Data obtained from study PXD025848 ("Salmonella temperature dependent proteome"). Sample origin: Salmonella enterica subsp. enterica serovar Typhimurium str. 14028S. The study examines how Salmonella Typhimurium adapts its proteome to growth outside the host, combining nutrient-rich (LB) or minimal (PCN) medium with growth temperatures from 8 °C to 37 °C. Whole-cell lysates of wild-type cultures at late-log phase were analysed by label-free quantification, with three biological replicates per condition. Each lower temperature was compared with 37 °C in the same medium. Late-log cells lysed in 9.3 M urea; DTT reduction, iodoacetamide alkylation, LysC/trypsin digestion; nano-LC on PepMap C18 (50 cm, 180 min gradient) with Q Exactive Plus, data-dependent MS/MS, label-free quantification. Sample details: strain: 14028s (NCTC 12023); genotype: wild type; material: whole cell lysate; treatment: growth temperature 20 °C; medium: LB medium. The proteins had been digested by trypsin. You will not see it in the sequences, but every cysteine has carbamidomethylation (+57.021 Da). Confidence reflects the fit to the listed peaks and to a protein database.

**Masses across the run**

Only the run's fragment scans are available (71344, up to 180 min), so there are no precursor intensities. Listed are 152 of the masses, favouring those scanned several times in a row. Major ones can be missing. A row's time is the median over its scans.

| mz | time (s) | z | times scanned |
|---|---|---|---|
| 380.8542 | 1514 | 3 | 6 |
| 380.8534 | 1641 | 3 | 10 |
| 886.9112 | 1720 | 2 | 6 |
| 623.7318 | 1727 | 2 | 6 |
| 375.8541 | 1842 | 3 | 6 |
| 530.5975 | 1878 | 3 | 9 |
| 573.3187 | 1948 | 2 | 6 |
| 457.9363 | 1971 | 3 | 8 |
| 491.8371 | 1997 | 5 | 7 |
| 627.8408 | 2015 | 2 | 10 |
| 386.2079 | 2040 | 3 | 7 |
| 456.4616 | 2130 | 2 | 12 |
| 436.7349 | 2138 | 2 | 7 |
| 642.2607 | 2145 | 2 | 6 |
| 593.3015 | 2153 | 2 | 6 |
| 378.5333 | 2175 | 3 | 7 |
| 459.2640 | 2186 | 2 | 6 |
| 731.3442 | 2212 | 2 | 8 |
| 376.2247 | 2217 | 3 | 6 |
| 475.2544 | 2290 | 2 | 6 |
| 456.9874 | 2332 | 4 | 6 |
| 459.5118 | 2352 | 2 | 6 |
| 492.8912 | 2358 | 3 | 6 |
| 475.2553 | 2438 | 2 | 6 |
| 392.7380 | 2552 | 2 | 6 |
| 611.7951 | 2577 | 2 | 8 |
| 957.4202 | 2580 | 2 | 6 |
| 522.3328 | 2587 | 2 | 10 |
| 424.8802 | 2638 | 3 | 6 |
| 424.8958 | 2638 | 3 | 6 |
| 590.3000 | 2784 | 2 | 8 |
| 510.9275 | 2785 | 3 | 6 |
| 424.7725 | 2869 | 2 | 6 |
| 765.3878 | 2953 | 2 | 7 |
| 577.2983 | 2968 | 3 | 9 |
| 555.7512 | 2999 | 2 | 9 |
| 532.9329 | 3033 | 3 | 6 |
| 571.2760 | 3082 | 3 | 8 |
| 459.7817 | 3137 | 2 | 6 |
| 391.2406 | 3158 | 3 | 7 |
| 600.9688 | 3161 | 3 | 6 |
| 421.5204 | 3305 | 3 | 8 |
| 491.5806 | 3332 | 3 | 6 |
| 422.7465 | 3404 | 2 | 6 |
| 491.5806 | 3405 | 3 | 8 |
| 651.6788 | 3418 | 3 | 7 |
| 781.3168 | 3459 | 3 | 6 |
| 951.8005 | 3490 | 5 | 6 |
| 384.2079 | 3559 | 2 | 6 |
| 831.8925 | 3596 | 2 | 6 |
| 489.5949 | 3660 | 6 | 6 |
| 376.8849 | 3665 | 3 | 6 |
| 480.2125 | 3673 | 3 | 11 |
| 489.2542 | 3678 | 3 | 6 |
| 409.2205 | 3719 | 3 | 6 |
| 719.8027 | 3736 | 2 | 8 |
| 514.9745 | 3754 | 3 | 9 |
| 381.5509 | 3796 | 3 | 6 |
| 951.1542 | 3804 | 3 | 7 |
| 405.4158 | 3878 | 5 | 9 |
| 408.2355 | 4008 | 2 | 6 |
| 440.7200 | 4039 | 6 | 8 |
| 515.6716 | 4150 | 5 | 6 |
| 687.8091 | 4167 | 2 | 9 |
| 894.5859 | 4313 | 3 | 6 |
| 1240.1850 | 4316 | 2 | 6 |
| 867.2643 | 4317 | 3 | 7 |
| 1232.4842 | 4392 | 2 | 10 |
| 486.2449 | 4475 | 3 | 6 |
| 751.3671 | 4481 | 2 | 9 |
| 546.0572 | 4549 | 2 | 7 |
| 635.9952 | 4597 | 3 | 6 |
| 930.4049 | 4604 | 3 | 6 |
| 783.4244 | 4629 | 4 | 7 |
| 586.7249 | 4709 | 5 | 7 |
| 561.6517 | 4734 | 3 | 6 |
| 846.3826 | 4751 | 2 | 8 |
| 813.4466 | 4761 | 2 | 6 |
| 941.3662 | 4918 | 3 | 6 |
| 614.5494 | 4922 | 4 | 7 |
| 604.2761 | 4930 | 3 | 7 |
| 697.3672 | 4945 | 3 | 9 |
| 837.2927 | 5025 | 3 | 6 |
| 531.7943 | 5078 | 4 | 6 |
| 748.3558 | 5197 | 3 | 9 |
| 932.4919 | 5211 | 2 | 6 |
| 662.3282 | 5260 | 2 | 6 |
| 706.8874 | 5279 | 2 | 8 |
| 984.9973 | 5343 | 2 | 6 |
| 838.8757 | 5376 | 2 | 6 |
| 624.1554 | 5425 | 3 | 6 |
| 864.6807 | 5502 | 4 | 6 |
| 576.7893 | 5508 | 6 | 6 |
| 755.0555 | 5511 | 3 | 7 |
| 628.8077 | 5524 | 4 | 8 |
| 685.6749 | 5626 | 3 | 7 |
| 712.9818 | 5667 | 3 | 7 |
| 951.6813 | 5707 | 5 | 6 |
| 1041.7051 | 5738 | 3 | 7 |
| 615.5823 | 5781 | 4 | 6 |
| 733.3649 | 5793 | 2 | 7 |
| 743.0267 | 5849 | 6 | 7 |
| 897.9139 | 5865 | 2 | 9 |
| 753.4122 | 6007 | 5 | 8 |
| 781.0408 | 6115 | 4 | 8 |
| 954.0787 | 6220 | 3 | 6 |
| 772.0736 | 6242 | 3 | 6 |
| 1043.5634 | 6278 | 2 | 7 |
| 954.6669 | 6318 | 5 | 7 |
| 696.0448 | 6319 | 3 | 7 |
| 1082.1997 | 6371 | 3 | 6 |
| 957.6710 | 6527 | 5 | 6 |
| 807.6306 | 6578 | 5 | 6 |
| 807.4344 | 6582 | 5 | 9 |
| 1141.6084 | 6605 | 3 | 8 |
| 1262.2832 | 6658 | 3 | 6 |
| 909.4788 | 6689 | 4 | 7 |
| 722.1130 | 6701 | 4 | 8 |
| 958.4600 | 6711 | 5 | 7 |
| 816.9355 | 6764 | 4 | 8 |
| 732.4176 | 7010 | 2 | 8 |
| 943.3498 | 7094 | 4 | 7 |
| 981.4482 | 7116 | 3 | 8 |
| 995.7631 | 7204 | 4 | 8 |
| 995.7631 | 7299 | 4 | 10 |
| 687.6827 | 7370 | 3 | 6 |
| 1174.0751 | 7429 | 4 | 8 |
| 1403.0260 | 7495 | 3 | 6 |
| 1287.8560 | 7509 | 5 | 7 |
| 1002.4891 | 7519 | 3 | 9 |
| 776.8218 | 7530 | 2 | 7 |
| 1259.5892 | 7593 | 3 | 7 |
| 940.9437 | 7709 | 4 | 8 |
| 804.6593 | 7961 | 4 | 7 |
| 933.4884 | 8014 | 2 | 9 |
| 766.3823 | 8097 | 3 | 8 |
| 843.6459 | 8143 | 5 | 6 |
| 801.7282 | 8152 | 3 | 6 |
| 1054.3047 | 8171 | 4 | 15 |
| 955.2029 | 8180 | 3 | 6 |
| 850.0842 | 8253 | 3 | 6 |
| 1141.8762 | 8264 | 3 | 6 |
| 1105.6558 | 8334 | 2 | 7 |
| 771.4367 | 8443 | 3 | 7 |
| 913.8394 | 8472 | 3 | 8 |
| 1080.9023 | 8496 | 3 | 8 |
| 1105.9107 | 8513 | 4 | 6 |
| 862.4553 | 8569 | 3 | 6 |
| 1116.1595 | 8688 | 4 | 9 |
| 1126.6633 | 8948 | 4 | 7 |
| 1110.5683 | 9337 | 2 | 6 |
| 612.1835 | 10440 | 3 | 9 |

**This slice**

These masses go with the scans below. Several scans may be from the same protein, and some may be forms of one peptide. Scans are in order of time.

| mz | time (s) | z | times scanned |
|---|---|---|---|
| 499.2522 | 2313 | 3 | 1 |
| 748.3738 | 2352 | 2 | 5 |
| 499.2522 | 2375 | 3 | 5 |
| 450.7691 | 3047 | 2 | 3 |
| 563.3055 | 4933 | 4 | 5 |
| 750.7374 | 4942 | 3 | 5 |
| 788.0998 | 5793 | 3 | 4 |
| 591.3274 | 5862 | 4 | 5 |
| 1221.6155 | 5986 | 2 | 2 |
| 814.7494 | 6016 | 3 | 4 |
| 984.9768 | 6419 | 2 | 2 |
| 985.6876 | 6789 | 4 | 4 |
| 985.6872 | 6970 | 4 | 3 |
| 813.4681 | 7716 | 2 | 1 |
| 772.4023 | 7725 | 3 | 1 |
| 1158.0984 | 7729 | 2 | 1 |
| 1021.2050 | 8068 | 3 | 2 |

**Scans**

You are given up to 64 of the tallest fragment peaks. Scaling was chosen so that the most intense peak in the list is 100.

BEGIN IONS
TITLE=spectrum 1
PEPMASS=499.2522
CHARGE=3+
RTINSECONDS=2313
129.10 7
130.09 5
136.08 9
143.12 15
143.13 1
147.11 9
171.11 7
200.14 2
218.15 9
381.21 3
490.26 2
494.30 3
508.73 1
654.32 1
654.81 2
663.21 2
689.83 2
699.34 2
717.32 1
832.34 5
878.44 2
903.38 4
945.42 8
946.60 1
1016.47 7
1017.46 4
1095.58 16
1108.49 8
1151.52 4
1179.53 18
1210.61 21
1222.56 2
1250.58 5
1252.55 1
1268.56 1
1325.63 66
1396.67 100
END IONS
Assigned peaks:
ion	m/z
y1	147.11
y2	218.15
y3	381.21
y4	494.30
y9	1095.58
y10	1210.61
y11	1325.63
y12	1396.67
b2	171.11
y1-H2O	129.10
y1-NH3	130.09
y2-H2O	200.14
y11-H2O^2+	654.32
y11-NH3^2+	654.81
y12-H2O^2+	689.83
a2	143.12
imm Y	136.08
Top candidate: VADDTQRSELYAK, probability 99%
Source protein: Periplasmic oligopeptide-binding protein OppA (oppA, P06202)

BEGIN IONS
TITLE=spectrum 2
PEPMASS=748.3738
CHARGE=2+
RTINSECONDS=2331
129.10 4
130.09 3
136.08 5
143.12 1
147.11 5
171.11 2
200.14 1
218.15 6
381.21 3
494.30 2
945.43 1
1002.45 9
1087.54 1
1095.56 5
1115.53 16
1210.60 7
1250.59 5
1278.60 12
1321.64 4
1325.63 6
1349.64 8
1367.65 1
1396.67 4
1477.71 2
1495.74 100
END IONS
The same neutral mass as scan 1, in a different charge state and at about the same time. The peaks in common include that scan's b2, y1, y2, y3, y4, y10, y11 and y12.
Assigned peaks:
ion	m/z
y1	147.11
y2	218.15
y3	381.21
y4	494.30
y10	1210.60
y11	1325.63
y12	1396.67
b2	171.11
b9	1002.45
b10	1115.53
b11	1278.60
b12	1349.64
y1-H2O	129.10
y1-NH3	130.09
y2-H2O	200.14
a2	143.12
a10	1087.54
a12	1321.64
prec	1495.74
imm Y	136.08
Top candidate: VADDTQRSELYAK, probability 99%
Source protein: Periplasmic oligopeptide-binding protein OppA (oppA, P06202)

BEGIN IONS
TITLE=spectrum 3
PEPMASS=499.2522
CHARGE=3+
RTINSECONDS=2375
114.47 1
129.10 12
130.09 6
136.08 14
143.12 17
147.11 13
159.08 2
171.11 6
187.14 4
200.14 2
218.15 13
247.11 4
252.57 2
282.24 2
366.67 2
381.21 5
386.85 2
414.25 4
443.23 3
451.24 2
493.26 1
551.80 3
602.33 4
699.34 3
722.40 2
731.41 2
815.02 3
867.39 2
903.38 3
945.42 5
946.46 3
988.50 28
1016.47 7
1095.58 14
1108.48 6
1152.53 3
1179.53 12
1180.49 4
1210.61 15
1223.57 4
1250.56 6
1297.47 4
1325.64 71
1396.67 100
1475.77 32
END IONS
Same precursor as scan 1. The peaks in common include scan 1's b2, y1, y2, y3, y9, y10, y11 and y12.
Assigned peaks:
ion	m/z
y1	147.11
y2	218.15
y3	381.21
y9	1095.58
y10	1210.61
y11	1325.64
y12	1396.67
b2	171.11
y1-H2O	129.10
y1-NH3	130.09
y2-H2O	200.14
a2	143.12
imm Y	136.08
Top candidate: VADDTQRSELYAK, probability 99%
Source protein: Periplasmic oligopeptide-binding protein OppA (oppA, P06202)

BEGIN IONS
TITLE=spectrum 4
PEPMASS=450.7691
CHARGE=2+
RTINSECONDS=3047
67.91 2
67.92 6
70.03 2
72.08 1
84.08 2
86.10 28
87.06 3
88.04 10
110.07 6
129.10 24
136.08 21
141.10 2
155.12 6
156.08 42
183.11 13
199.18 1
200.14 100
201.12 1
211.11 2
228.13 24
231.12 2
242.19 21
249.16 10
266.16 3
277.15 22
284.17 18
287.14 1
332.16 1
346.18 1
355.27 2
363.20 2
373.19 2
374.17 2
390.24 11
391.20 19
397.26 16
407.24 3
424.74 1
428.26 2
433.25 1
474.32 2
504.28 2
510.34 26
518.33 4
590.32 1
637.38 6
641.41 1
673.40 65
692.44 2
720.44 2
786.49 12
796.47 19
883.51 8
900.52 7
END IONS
Assigned peaks:
ion	m/z
y1	156.08
y2	284.17
y3	397.26
y4	510.34
y5	673.40
y6	786.49
b2	228.13
b3	391.20
b4	504.28
y2-H2O	266.16
b2-NH3	211.11
b3-H2O	373.19
b3-NH3	374.17
a1	87.06
a2	200.14
a3	363.20
IK internal	242.19
LY-CO internal	249.16
LY internal	277.15
IIK internal	355.27
LYI internal	390.24
YIIK internal	518.33
imm K-NH3	84.08
imm L/I	86.10
imm H	110.07
imm Y	136.08
Top candidate: NLYIIKH, probability 99%
Source protein: Periplasmic oligopeptide-binding protein OppA (oppA, P06202)

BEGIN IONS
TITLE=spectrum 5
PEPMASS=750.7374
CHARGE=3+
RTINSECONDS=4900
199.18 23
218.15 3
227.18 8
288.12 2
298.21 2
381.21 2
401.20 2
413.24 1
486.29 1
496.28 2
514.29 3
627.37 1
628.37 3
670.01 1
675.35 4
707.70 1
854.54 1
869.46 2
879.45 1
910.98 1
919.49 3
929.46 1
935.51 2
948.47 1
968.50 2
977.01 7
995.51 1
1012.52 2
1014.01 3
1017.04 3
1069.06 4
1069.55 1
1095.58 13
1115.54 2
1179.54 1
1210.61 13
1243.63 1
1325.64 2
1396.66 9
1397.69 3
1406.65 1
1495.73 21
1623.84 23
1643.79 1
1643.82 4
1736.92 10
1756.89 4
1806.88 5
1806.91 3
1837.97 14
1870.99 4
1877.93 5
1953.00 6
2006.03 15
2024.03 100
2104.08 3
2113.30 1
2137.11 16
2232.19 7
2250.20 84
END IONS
Against scan 1, the neutral mass is about 754.46 Da heavier. Recurring here: scan 1's y2, y3, y9, y10, y11 and y12.
Assigned peaks:
ion	m/z
y2	218.15
y3	381.21
y9	1095.58
y10	1210.61
y11	1325.64
y12	1396.66
y13	1495.73
y14	1623.84
y15	1736.92
y16	1837.97
y16^2+	919.49
y17	1953.00
y17^2+	977.01
y18	2024.03
y18^2+	1012.52
y18^3+	675.35
y19	2137.11
y19^2+	1069.06
b2	227.18
b3	298.21
b4	413.24
b5	514.29
b6	627.37
b8	854.54
b16	1756.89
b17^2+	935.51
b18^2+	1017.04
b19	2104.08
y16-NH3^2+	910.98
y17-NH3^2+	968.50
y18-H2O	2006.03
b5-H2O	496.28
a2	199.18
a5	486.29
prec	2250.20
ADT internal	288.12
IADT internal	401.20
Top candidate: LIADTLKVADDTQRSELYAK, probability 99%
Source protein: Periplasmic oligopeptide-binding protein OppA (oppA, P06202)

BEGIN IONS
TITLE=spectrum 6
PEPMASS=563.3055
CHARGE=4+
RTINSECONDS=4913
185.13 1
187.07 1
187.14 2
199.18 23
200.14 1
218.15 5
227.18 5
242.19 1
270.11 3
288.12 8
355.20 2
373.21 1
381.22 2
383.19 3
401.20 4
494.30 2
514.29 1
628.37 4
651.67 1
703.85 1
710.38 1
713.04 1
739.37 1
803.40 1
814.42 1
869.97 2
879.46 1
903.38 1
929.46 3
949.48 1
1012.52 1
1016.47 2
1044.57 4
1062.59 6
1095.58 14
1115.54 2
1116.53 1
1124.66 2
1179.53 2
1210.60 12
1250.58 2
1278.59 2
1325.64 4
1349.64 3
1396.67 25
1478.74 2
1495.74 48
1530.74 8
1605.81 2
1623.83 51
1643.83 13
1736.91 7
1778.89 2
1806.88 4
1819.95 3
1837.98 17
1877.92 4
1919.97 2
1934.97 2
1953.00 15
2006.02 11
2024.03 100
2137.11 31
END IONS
The same neutral mass as scan 5, at another charge and at about the same time. Shared peaks include that scan's y13, y14, y15, y16, y17, y18, y18^2+ and y19.
Assigned peaks:
ion	m/z
y2	218.15
y3	381.22
y4	494.30
y6	710.38
y9	1095.58
y10	1210.60
y11	1325.64
y12	1396.67
y13	1495.74
y14	1623.83
y15	1736.91
y16	1837.98
y17	1953.00
y17^3+	651.67
y18	2024.03
y18^2+	1012.52
y19	2137.11
y19^3+	713.04
b2	227.18
b5	514.29
y2-H2O	200.14
y13-H2O^2+	739.37
y14-H2O	1605.81
y16-H2O	1819.95
y17-H2O	1934.97
y18-H2O	2006.02
a2	199.18
IA internal	185.13
AD internal	187.07
LK internal	242.19
ADT-H2O internal	270.11
ADT internal	288.12
IADT internal	401.20
Top candidate: LIADTLKVADDTQRSELYAK, probability 98%
Source protein: Periplasmic oligopeptide-binding protein OppA (oppA, P06202)

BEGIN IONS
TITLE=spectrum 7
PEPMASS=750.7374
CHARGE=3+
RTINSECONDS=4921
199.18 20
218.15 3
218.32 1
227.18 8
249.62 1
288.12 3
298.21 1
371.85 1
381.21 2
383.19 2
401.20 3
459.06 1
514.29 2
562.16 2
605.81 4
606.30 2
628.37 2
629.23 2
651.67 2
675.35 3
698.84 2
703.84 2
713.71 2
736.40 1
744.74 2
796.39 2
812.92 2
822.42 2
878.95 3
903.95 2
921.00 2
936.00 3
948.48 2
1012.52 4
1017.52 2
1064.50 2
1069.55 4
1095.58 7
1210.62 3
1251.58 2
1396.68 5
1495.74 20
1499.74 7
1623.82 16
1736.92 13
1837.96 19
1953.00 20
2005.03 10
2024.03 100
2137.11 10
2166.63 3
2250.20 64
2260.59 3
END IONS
Same precursor as scan 5 and at about the same time. Recurring here: scan 5's y14, y15, y16, y17, y18, y18^2+, y18^3+ and y19.
Assigned peaks:
ion	m/z
y2	218.15
y3	381.21
y9	1095.58
y10	1210.62
y10^2+	605.81
y12	1396.68
y12^2+	698.84
y13	1495.74
y14	1623.82
y15	1736.92
y16	1837.96
y17	1953.00
y17^3+	651.67
y18	2024.03
y18^2+	1012.52
y18^3+	675.35
y19	2137.11
b2	227.18
b3	298.21
b5	514.29
b16^2+	878.95
a2	199.18
prec-H2O^3+	744.74
prec	2250.20
ADT internal	288.12
IADT internal	401.20
Top candidate: LIADTLKVADDTQRSELYAK, probability 99%
Source protein: Periplasmic oligopeptide-binding protein OppA (oppA, P06202)

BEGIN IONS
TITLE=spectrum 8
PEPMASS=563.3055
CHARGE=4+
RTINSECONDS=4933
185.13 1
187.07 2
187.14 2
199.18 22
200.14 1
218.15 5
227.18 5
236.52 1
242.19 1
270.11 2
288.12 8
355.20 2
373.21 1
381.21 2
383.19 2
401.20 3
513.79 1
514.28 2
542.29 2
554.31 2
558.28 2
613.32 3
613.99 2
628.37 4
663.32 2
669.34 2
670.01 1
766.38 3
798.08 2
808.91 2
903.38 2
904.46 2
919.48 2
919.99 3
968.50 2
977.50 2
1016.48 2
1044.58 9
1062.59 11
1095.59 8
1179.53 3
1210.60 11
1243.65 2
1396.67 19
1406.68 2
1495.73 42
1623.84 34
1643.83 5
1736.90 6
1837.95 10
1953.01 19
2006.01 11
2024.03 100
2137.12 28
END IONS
The same precursor as scan 6 and at about the same time. The peaks in common include scan 6's y12, y13, y14, y15, y16, y17, y18 and y19.
Assigned peaks:
ion	m/z
y2	218.15
y3	381.21
y9	1095.59
y10	1210.60
y11^2+	663.32
y12	1396.67
y13	1495.73
y14	1623.84
y15	1736.90
y16	1837.95
y16^2+	919.48
y16^3+	613.32
y17	1953.01
y18	2024.03
y19	2137.12
b2	227.18
b5	514.28
y2-H2O	200.14
y8-NH3	977.50
y17-NH3^2+	968.50
y18-H2O	2006.01
a2	199.18
IA internal	185.13
AD internal	187.07
LK internal	242.19
ADT-H2O internal	270.11
ADT internal	288.12
IADT internal	401.20
Top candidate: LIADTLKVADDTQRSELYAK, probability 99%
Source protein: Periplasmic oligopeptide-binding protein OppA (oppA, P06202)

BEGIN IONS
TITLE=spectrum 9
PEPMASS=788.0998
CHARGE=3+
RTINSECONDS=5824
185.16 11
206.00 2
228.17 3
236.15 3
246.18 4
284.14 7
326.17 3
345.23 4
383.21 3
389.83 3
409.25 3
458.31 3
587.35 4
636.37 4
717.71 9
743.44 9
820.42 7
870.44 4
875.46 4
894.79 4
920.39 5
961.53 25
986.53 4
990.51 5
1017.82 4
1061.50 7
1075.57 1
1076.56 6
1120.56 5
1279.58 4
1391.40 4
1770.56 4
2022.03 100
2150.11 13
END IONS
Assigned peaks:
ion	m/z
y2	246.18
y3	409.25
y5	636.37
y8	961.53
y9	1076.56
y15^2+	820.42
y18	2022.03
y19	2150.11
y19^2+	1075.57
y2-H2O	228.17
a2	185.16
PW internal	284.14
DPL internal	326.17
PWV internal	383.21
Top candidate: LVKPWVGGYTGKDPLDNIYVK, probability 90%
Source protein: Periplasmic oligopeptide-binding protein OppA (oppA, P06202)

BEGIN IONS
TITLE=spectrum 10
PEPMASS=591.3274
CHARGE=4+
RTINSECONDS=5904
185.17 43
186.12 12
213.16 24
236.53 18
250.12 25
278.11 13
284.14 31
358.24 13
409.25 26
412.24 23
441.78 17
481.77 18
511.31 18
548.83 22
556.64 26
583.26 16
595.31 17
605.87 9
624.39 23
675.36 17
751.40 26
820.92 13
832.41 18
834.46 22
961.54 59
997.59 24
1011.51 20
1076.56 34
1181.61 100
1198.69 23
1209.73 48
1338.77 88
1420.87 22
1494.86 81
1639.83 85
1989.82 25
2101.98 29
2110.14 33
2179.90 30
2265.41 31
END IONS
Same neutral mass as scan 9, at another charge. The peaks in common include that scan's y3, y8 and y9.
Assigned peaks:
ion	m/z
y3	409.25
y6	751.40
y8	961.54
y9	1076.56
y15	1639.83
y18^2+	1011.51
b2	213.16
b5	624.39
a2	185.17
GGY internal	278.11
KPW internal	412.24
VKPW internal	511.31
Top candidate: LVKPWVGGYTGKDPLDNIYVK, probability 90%
Source protein: Periplasmic oligopeptide-binding protein OppA (oppA, P06202)

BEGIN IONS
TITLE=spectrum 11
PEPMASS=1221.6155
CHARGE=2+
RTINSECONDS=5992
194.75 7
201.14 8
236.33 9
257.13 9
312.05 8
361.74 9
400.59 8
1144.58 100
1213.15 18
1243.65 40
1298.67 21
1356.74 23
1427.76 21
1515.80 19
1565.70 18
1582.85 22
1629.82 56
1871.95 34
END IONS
Assigned peaks:
ion	m/z
y9	1144.58
y10	1243.65
y11	1356.74
y12	1427.76
y14	1629.82
b12	1298.67
QQ internal	257.13
Top candidate: AEQQLDKDSAIVPVYYYVNAR, probability 90%
Source protein: Periplasmic oligopeptide-binding protein OppA (oppA, P06202)

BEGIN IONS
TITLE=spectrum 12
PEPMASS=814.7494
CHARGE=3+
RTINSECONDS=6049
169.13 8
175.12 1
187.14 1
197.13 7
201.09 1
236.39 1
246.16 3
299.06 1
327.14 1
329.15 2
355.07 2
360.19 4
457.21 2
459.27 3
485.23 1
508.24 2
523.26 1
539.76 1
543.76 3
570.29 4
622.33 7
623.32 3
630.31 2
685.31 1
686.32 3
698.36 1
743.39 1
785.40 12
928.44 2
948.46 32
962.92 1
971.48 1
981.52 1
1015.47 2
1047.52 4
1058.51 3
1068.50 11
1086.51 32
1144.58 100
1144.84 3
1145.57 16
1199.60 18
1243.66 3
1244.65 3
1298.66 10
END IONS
Same neutral mass as scan 11, in a different charge state. The peaks in common include that scan's b12, y9 and y10.
Assigned peaks:
ion	m/z
y1	175.12
y2	246.16
y3	360.19
y4	459.27
y5	622.33
y6	785.40
y7	948.46
y8	1047.52
y9	1144.58
y10	1243.66
b2	201.09
b3	329.15
b4	457.21
b5	570.29
b6	685.31
b8	928.44
b9	1015.47
b9^2+	508.24
b10	1086.51
b10^2+	543.76
b11	1199.60
b12	1298.66
b13^2+	698.36
b10-H2O	1068.50
a10	1058.51
VP-CO internal	169.13
VP internal	197.13
YY internal	327.14
QQLD internal	485.23
PVYY internal	523.26
PVYYY internal	686.32
Top candidate: AEQQLDKDSAIVPVYYYVNAR, probability 99%
Source protein: Periplasmic oligopeptide-binding protein OppA (oppA, P06202)

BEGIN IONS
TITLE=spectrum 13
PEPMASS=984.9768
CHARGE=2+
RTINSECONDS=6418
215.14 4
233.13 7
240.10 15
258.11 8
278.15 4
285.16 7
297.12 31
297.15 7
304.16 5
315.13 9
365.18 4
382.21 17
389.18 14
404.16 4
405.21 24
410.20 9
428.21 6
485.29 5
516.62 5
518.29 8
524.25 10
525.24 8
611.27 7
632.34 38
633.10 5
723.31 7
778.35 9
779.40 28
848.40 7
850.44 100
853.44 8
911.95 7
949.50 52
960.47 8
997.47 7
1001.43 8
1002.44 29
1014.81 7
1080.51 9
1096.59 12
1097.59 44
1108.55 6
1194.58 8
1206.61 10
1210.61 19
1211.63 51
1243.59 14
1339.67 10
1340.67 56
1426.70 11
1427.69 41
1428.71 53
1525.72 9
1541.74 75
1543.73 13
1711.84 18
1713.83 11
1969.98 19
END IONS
Assigned peaks: nothing assigned
Top candidate: unidentified
Several fragments fit a peptide of similar m/z: EQGLNSENFVAFNLTER [z=2] - b2 258.11, y2 304.16, b3 315.13, y3 405.21, y4 518.29, y5 632.34, y6 779.40, y7 850.44, y8 949.50, y11 1339.67, y12 1426.70

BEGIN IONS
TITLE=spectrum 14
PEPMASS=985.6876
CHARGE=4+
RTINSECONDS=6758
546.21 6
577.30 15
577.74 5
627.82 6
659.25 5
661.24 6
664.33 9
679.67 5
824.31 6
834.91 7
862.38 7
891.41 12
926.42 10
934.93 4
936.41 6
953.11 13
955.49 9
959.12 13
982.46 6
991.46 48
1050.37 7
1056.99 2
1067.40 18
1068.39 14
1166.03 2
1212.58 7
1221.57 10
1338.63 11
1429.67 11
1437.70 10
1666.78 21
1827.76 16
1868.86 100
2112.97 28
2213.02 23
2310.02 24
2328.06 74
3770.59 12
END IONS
Assigned peaks:
ion	m/z
y5	577.30
y6	664.33
y8	955.49
y15	1666.78
y16^2+	891.41
y17	1868.86
y17^2+	934.93
y18^2+	991.46
y19	2112.97
y19^2+	1056.99
y21	2328.06
b5	546.21
b6	661.24
b7	824.31
b9	1067.40
b16	1827.76
y17-NH3^2+	926.42
y18-H2O^2+	982.46
y21-H2O	2310.02
y22-NH3^2+	1212.58
b9-NH3	1050.37
Top candidate: AGWCADYNEPTSFLNTMLSDSSNNTAHYKSPAFDK, probability 90%
Source protein: Periplasmic oligopeptide-binding protein OppA (oppA, P06202)

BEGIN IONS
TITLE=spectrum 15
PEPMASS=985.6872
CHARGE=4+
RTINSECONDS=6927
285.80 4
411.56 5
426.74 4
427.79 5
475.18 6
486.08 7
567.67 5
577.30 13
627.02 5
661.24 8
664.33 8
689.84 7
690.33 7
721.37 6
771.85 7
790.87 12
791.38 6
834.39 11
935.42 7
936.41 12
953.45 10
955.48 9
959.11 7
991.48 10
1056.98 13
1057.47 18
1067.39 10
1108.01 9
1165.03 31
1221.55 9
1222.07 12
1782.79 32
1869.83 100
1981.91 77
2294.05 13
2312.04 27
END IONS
Same precursor as scan 14, but 3 min later. Shared peaks include that scan's b6, b9, y5, y6, y8, y18^2+ and y19^2+.
Assigned peaks:
ion	m/z
y5	577.30
y6	664.33
y8	955.48
y12^2+	689.84
y18	1981.91
y18^2+	991.48
y19^2+	1056.98
b4	475.18
b6	661.24
b9	1067.39
Top candidate: AGWCADYNEPTSFLNTMLSDSSNNTAHYKSPAFDK, probability 90%
Source protein: Periplasmic oligopeptide-binding protein OppA (oppA, P06202)

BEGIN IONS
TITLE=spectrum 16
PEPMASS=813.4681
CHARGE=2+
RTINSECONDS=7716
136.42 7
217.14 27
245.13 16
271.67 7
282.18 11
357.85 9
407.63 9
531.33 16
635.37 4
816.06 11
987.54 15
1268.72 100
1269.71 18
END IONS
Assigned peaks:
ion	m/z
y5	531.33
y9	987.54
y12	1268.72
b2	245.13
a2	217.14
IPA internal	282.18
Top candidate: MIIPALDLIDGTVVR, probability 90%
Source protein: 1-(5-phosphoribosyl)-5-[(5-phosphoribosylamino)methylideneamino] imidazole-4-carboxamide isomerase (hisA, P10372)

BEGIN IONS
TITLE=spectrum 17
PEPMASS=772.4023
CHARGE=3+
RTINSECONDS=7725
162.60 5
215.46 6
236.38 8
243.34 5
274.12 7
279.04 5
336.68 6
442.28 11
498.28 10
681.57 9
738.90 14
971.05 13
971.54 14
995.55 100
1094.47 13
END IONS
Assigned peaks:
ion	m/z
y4	442.28
y9	995.55
y9^2+	498.28
b12	1094.47
Top candidate: MTGGGFGGCVVALIPEDLVPAVR, probability 60%
Source protein: Galactokinase (galK, P22713), if the peptide is right

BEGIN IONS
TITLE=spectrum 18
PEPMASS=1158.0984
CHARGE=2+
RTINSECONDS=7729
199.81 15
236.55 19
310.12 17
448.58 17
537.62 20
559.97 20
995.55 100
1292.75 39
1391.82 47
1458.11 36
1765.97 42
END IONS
Assigned peaks:
ion	m/z
y9	995.55
y12	1292.75
y13	1391.82
Top candidate: MTGGGFGGCVVALIPEDLVPAVR, probability 60%
Source protein: Galactokinase (galK, P22713), if the peptide is right

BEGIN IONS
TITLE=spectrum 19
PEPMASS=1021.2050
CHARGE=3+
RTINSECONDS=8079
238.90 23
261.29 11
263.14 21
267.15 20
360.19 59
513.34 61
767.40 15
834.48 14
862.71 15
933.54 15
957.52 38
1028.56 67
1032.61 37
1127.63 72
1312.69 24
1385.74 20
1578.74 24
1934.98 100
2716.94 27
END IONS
Assigned peaks:
ion	m/z
y5	513.34
y9	957.52
y10	1028.56
y11	1127.63
y13	1312.69
b17	1934.98
a2	267.15
Top candidate: FFQQPALRDVSLEAFNAVASELDPVVAK, probability 60%
Source protein: Galactokinase (galK, P22713), if the peptide is right

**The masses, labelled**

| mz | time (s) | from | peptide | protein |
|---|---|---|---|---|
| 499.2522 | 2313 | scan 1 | VADDTQRSELYAK | oppA |
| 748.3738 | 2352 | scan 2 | VADDTQRSELYAK | oppA |
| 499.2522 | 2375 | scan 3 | VADDTQRSELYAK | oppA |
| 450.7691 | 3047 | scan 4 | NLYIIKH | oppA |
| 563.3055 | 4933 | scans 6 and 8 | LIADTLKVADDTQRSELYAK | oppA |
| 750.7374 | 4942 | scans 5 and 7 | LIADTLKVADDTQRSELYAK | oppA |
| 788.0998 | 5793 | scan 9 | LVKPWVGGYTGKDPLDNIYVK | oppA |
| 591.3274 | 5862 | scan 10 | LVKPWVGGYTGKDPLDNIYVK | oppA |
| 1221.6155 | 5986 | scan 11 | AEQQLDKDSAIVPVYYYVNAR | oppA |
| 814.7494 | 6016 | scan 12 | AEQQLDKDSAIVPVYYYVNAR | oppA |
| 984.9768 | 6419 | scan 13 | unknown | - |
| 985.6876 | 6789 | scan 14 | AGWCADYNEPTSFLNTMLSDSSNNTAHYKSPAFDK | oppA |
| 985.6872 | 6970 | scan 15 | AGWCADYNEPTSFLNTMLSDSSNNTAHYKSPAFDK | oppA |
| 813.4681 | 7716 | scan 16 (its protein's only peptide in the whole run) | MIIPALDLIDGTVVR | hisA (rests on one peptide) |
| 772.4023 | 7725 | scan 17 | MTGGGFGGCVVALIPEDLVPAVR (uncertain) | galK, if the peptide is right |
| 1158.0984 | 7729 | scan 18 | MTGGGFGGCVVALIPEDLVPAVR (uncertain) | galK, if the peptide is right |
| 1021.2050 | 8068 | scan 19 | FFQQPALRDVSLEAFNAVASELDPVVAK (uncertain) | galK, if the peptide is right |

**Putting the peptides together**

- Scans 1, 2, 3, 4, 5, 6, 7, 8, 9, 10, 11, 12, 14 and 15: 6 peptides of Periplasmic oligopeptide-binding protein OppA (oppA, P06202). These scans cover residues 440-543 of its 543 residues.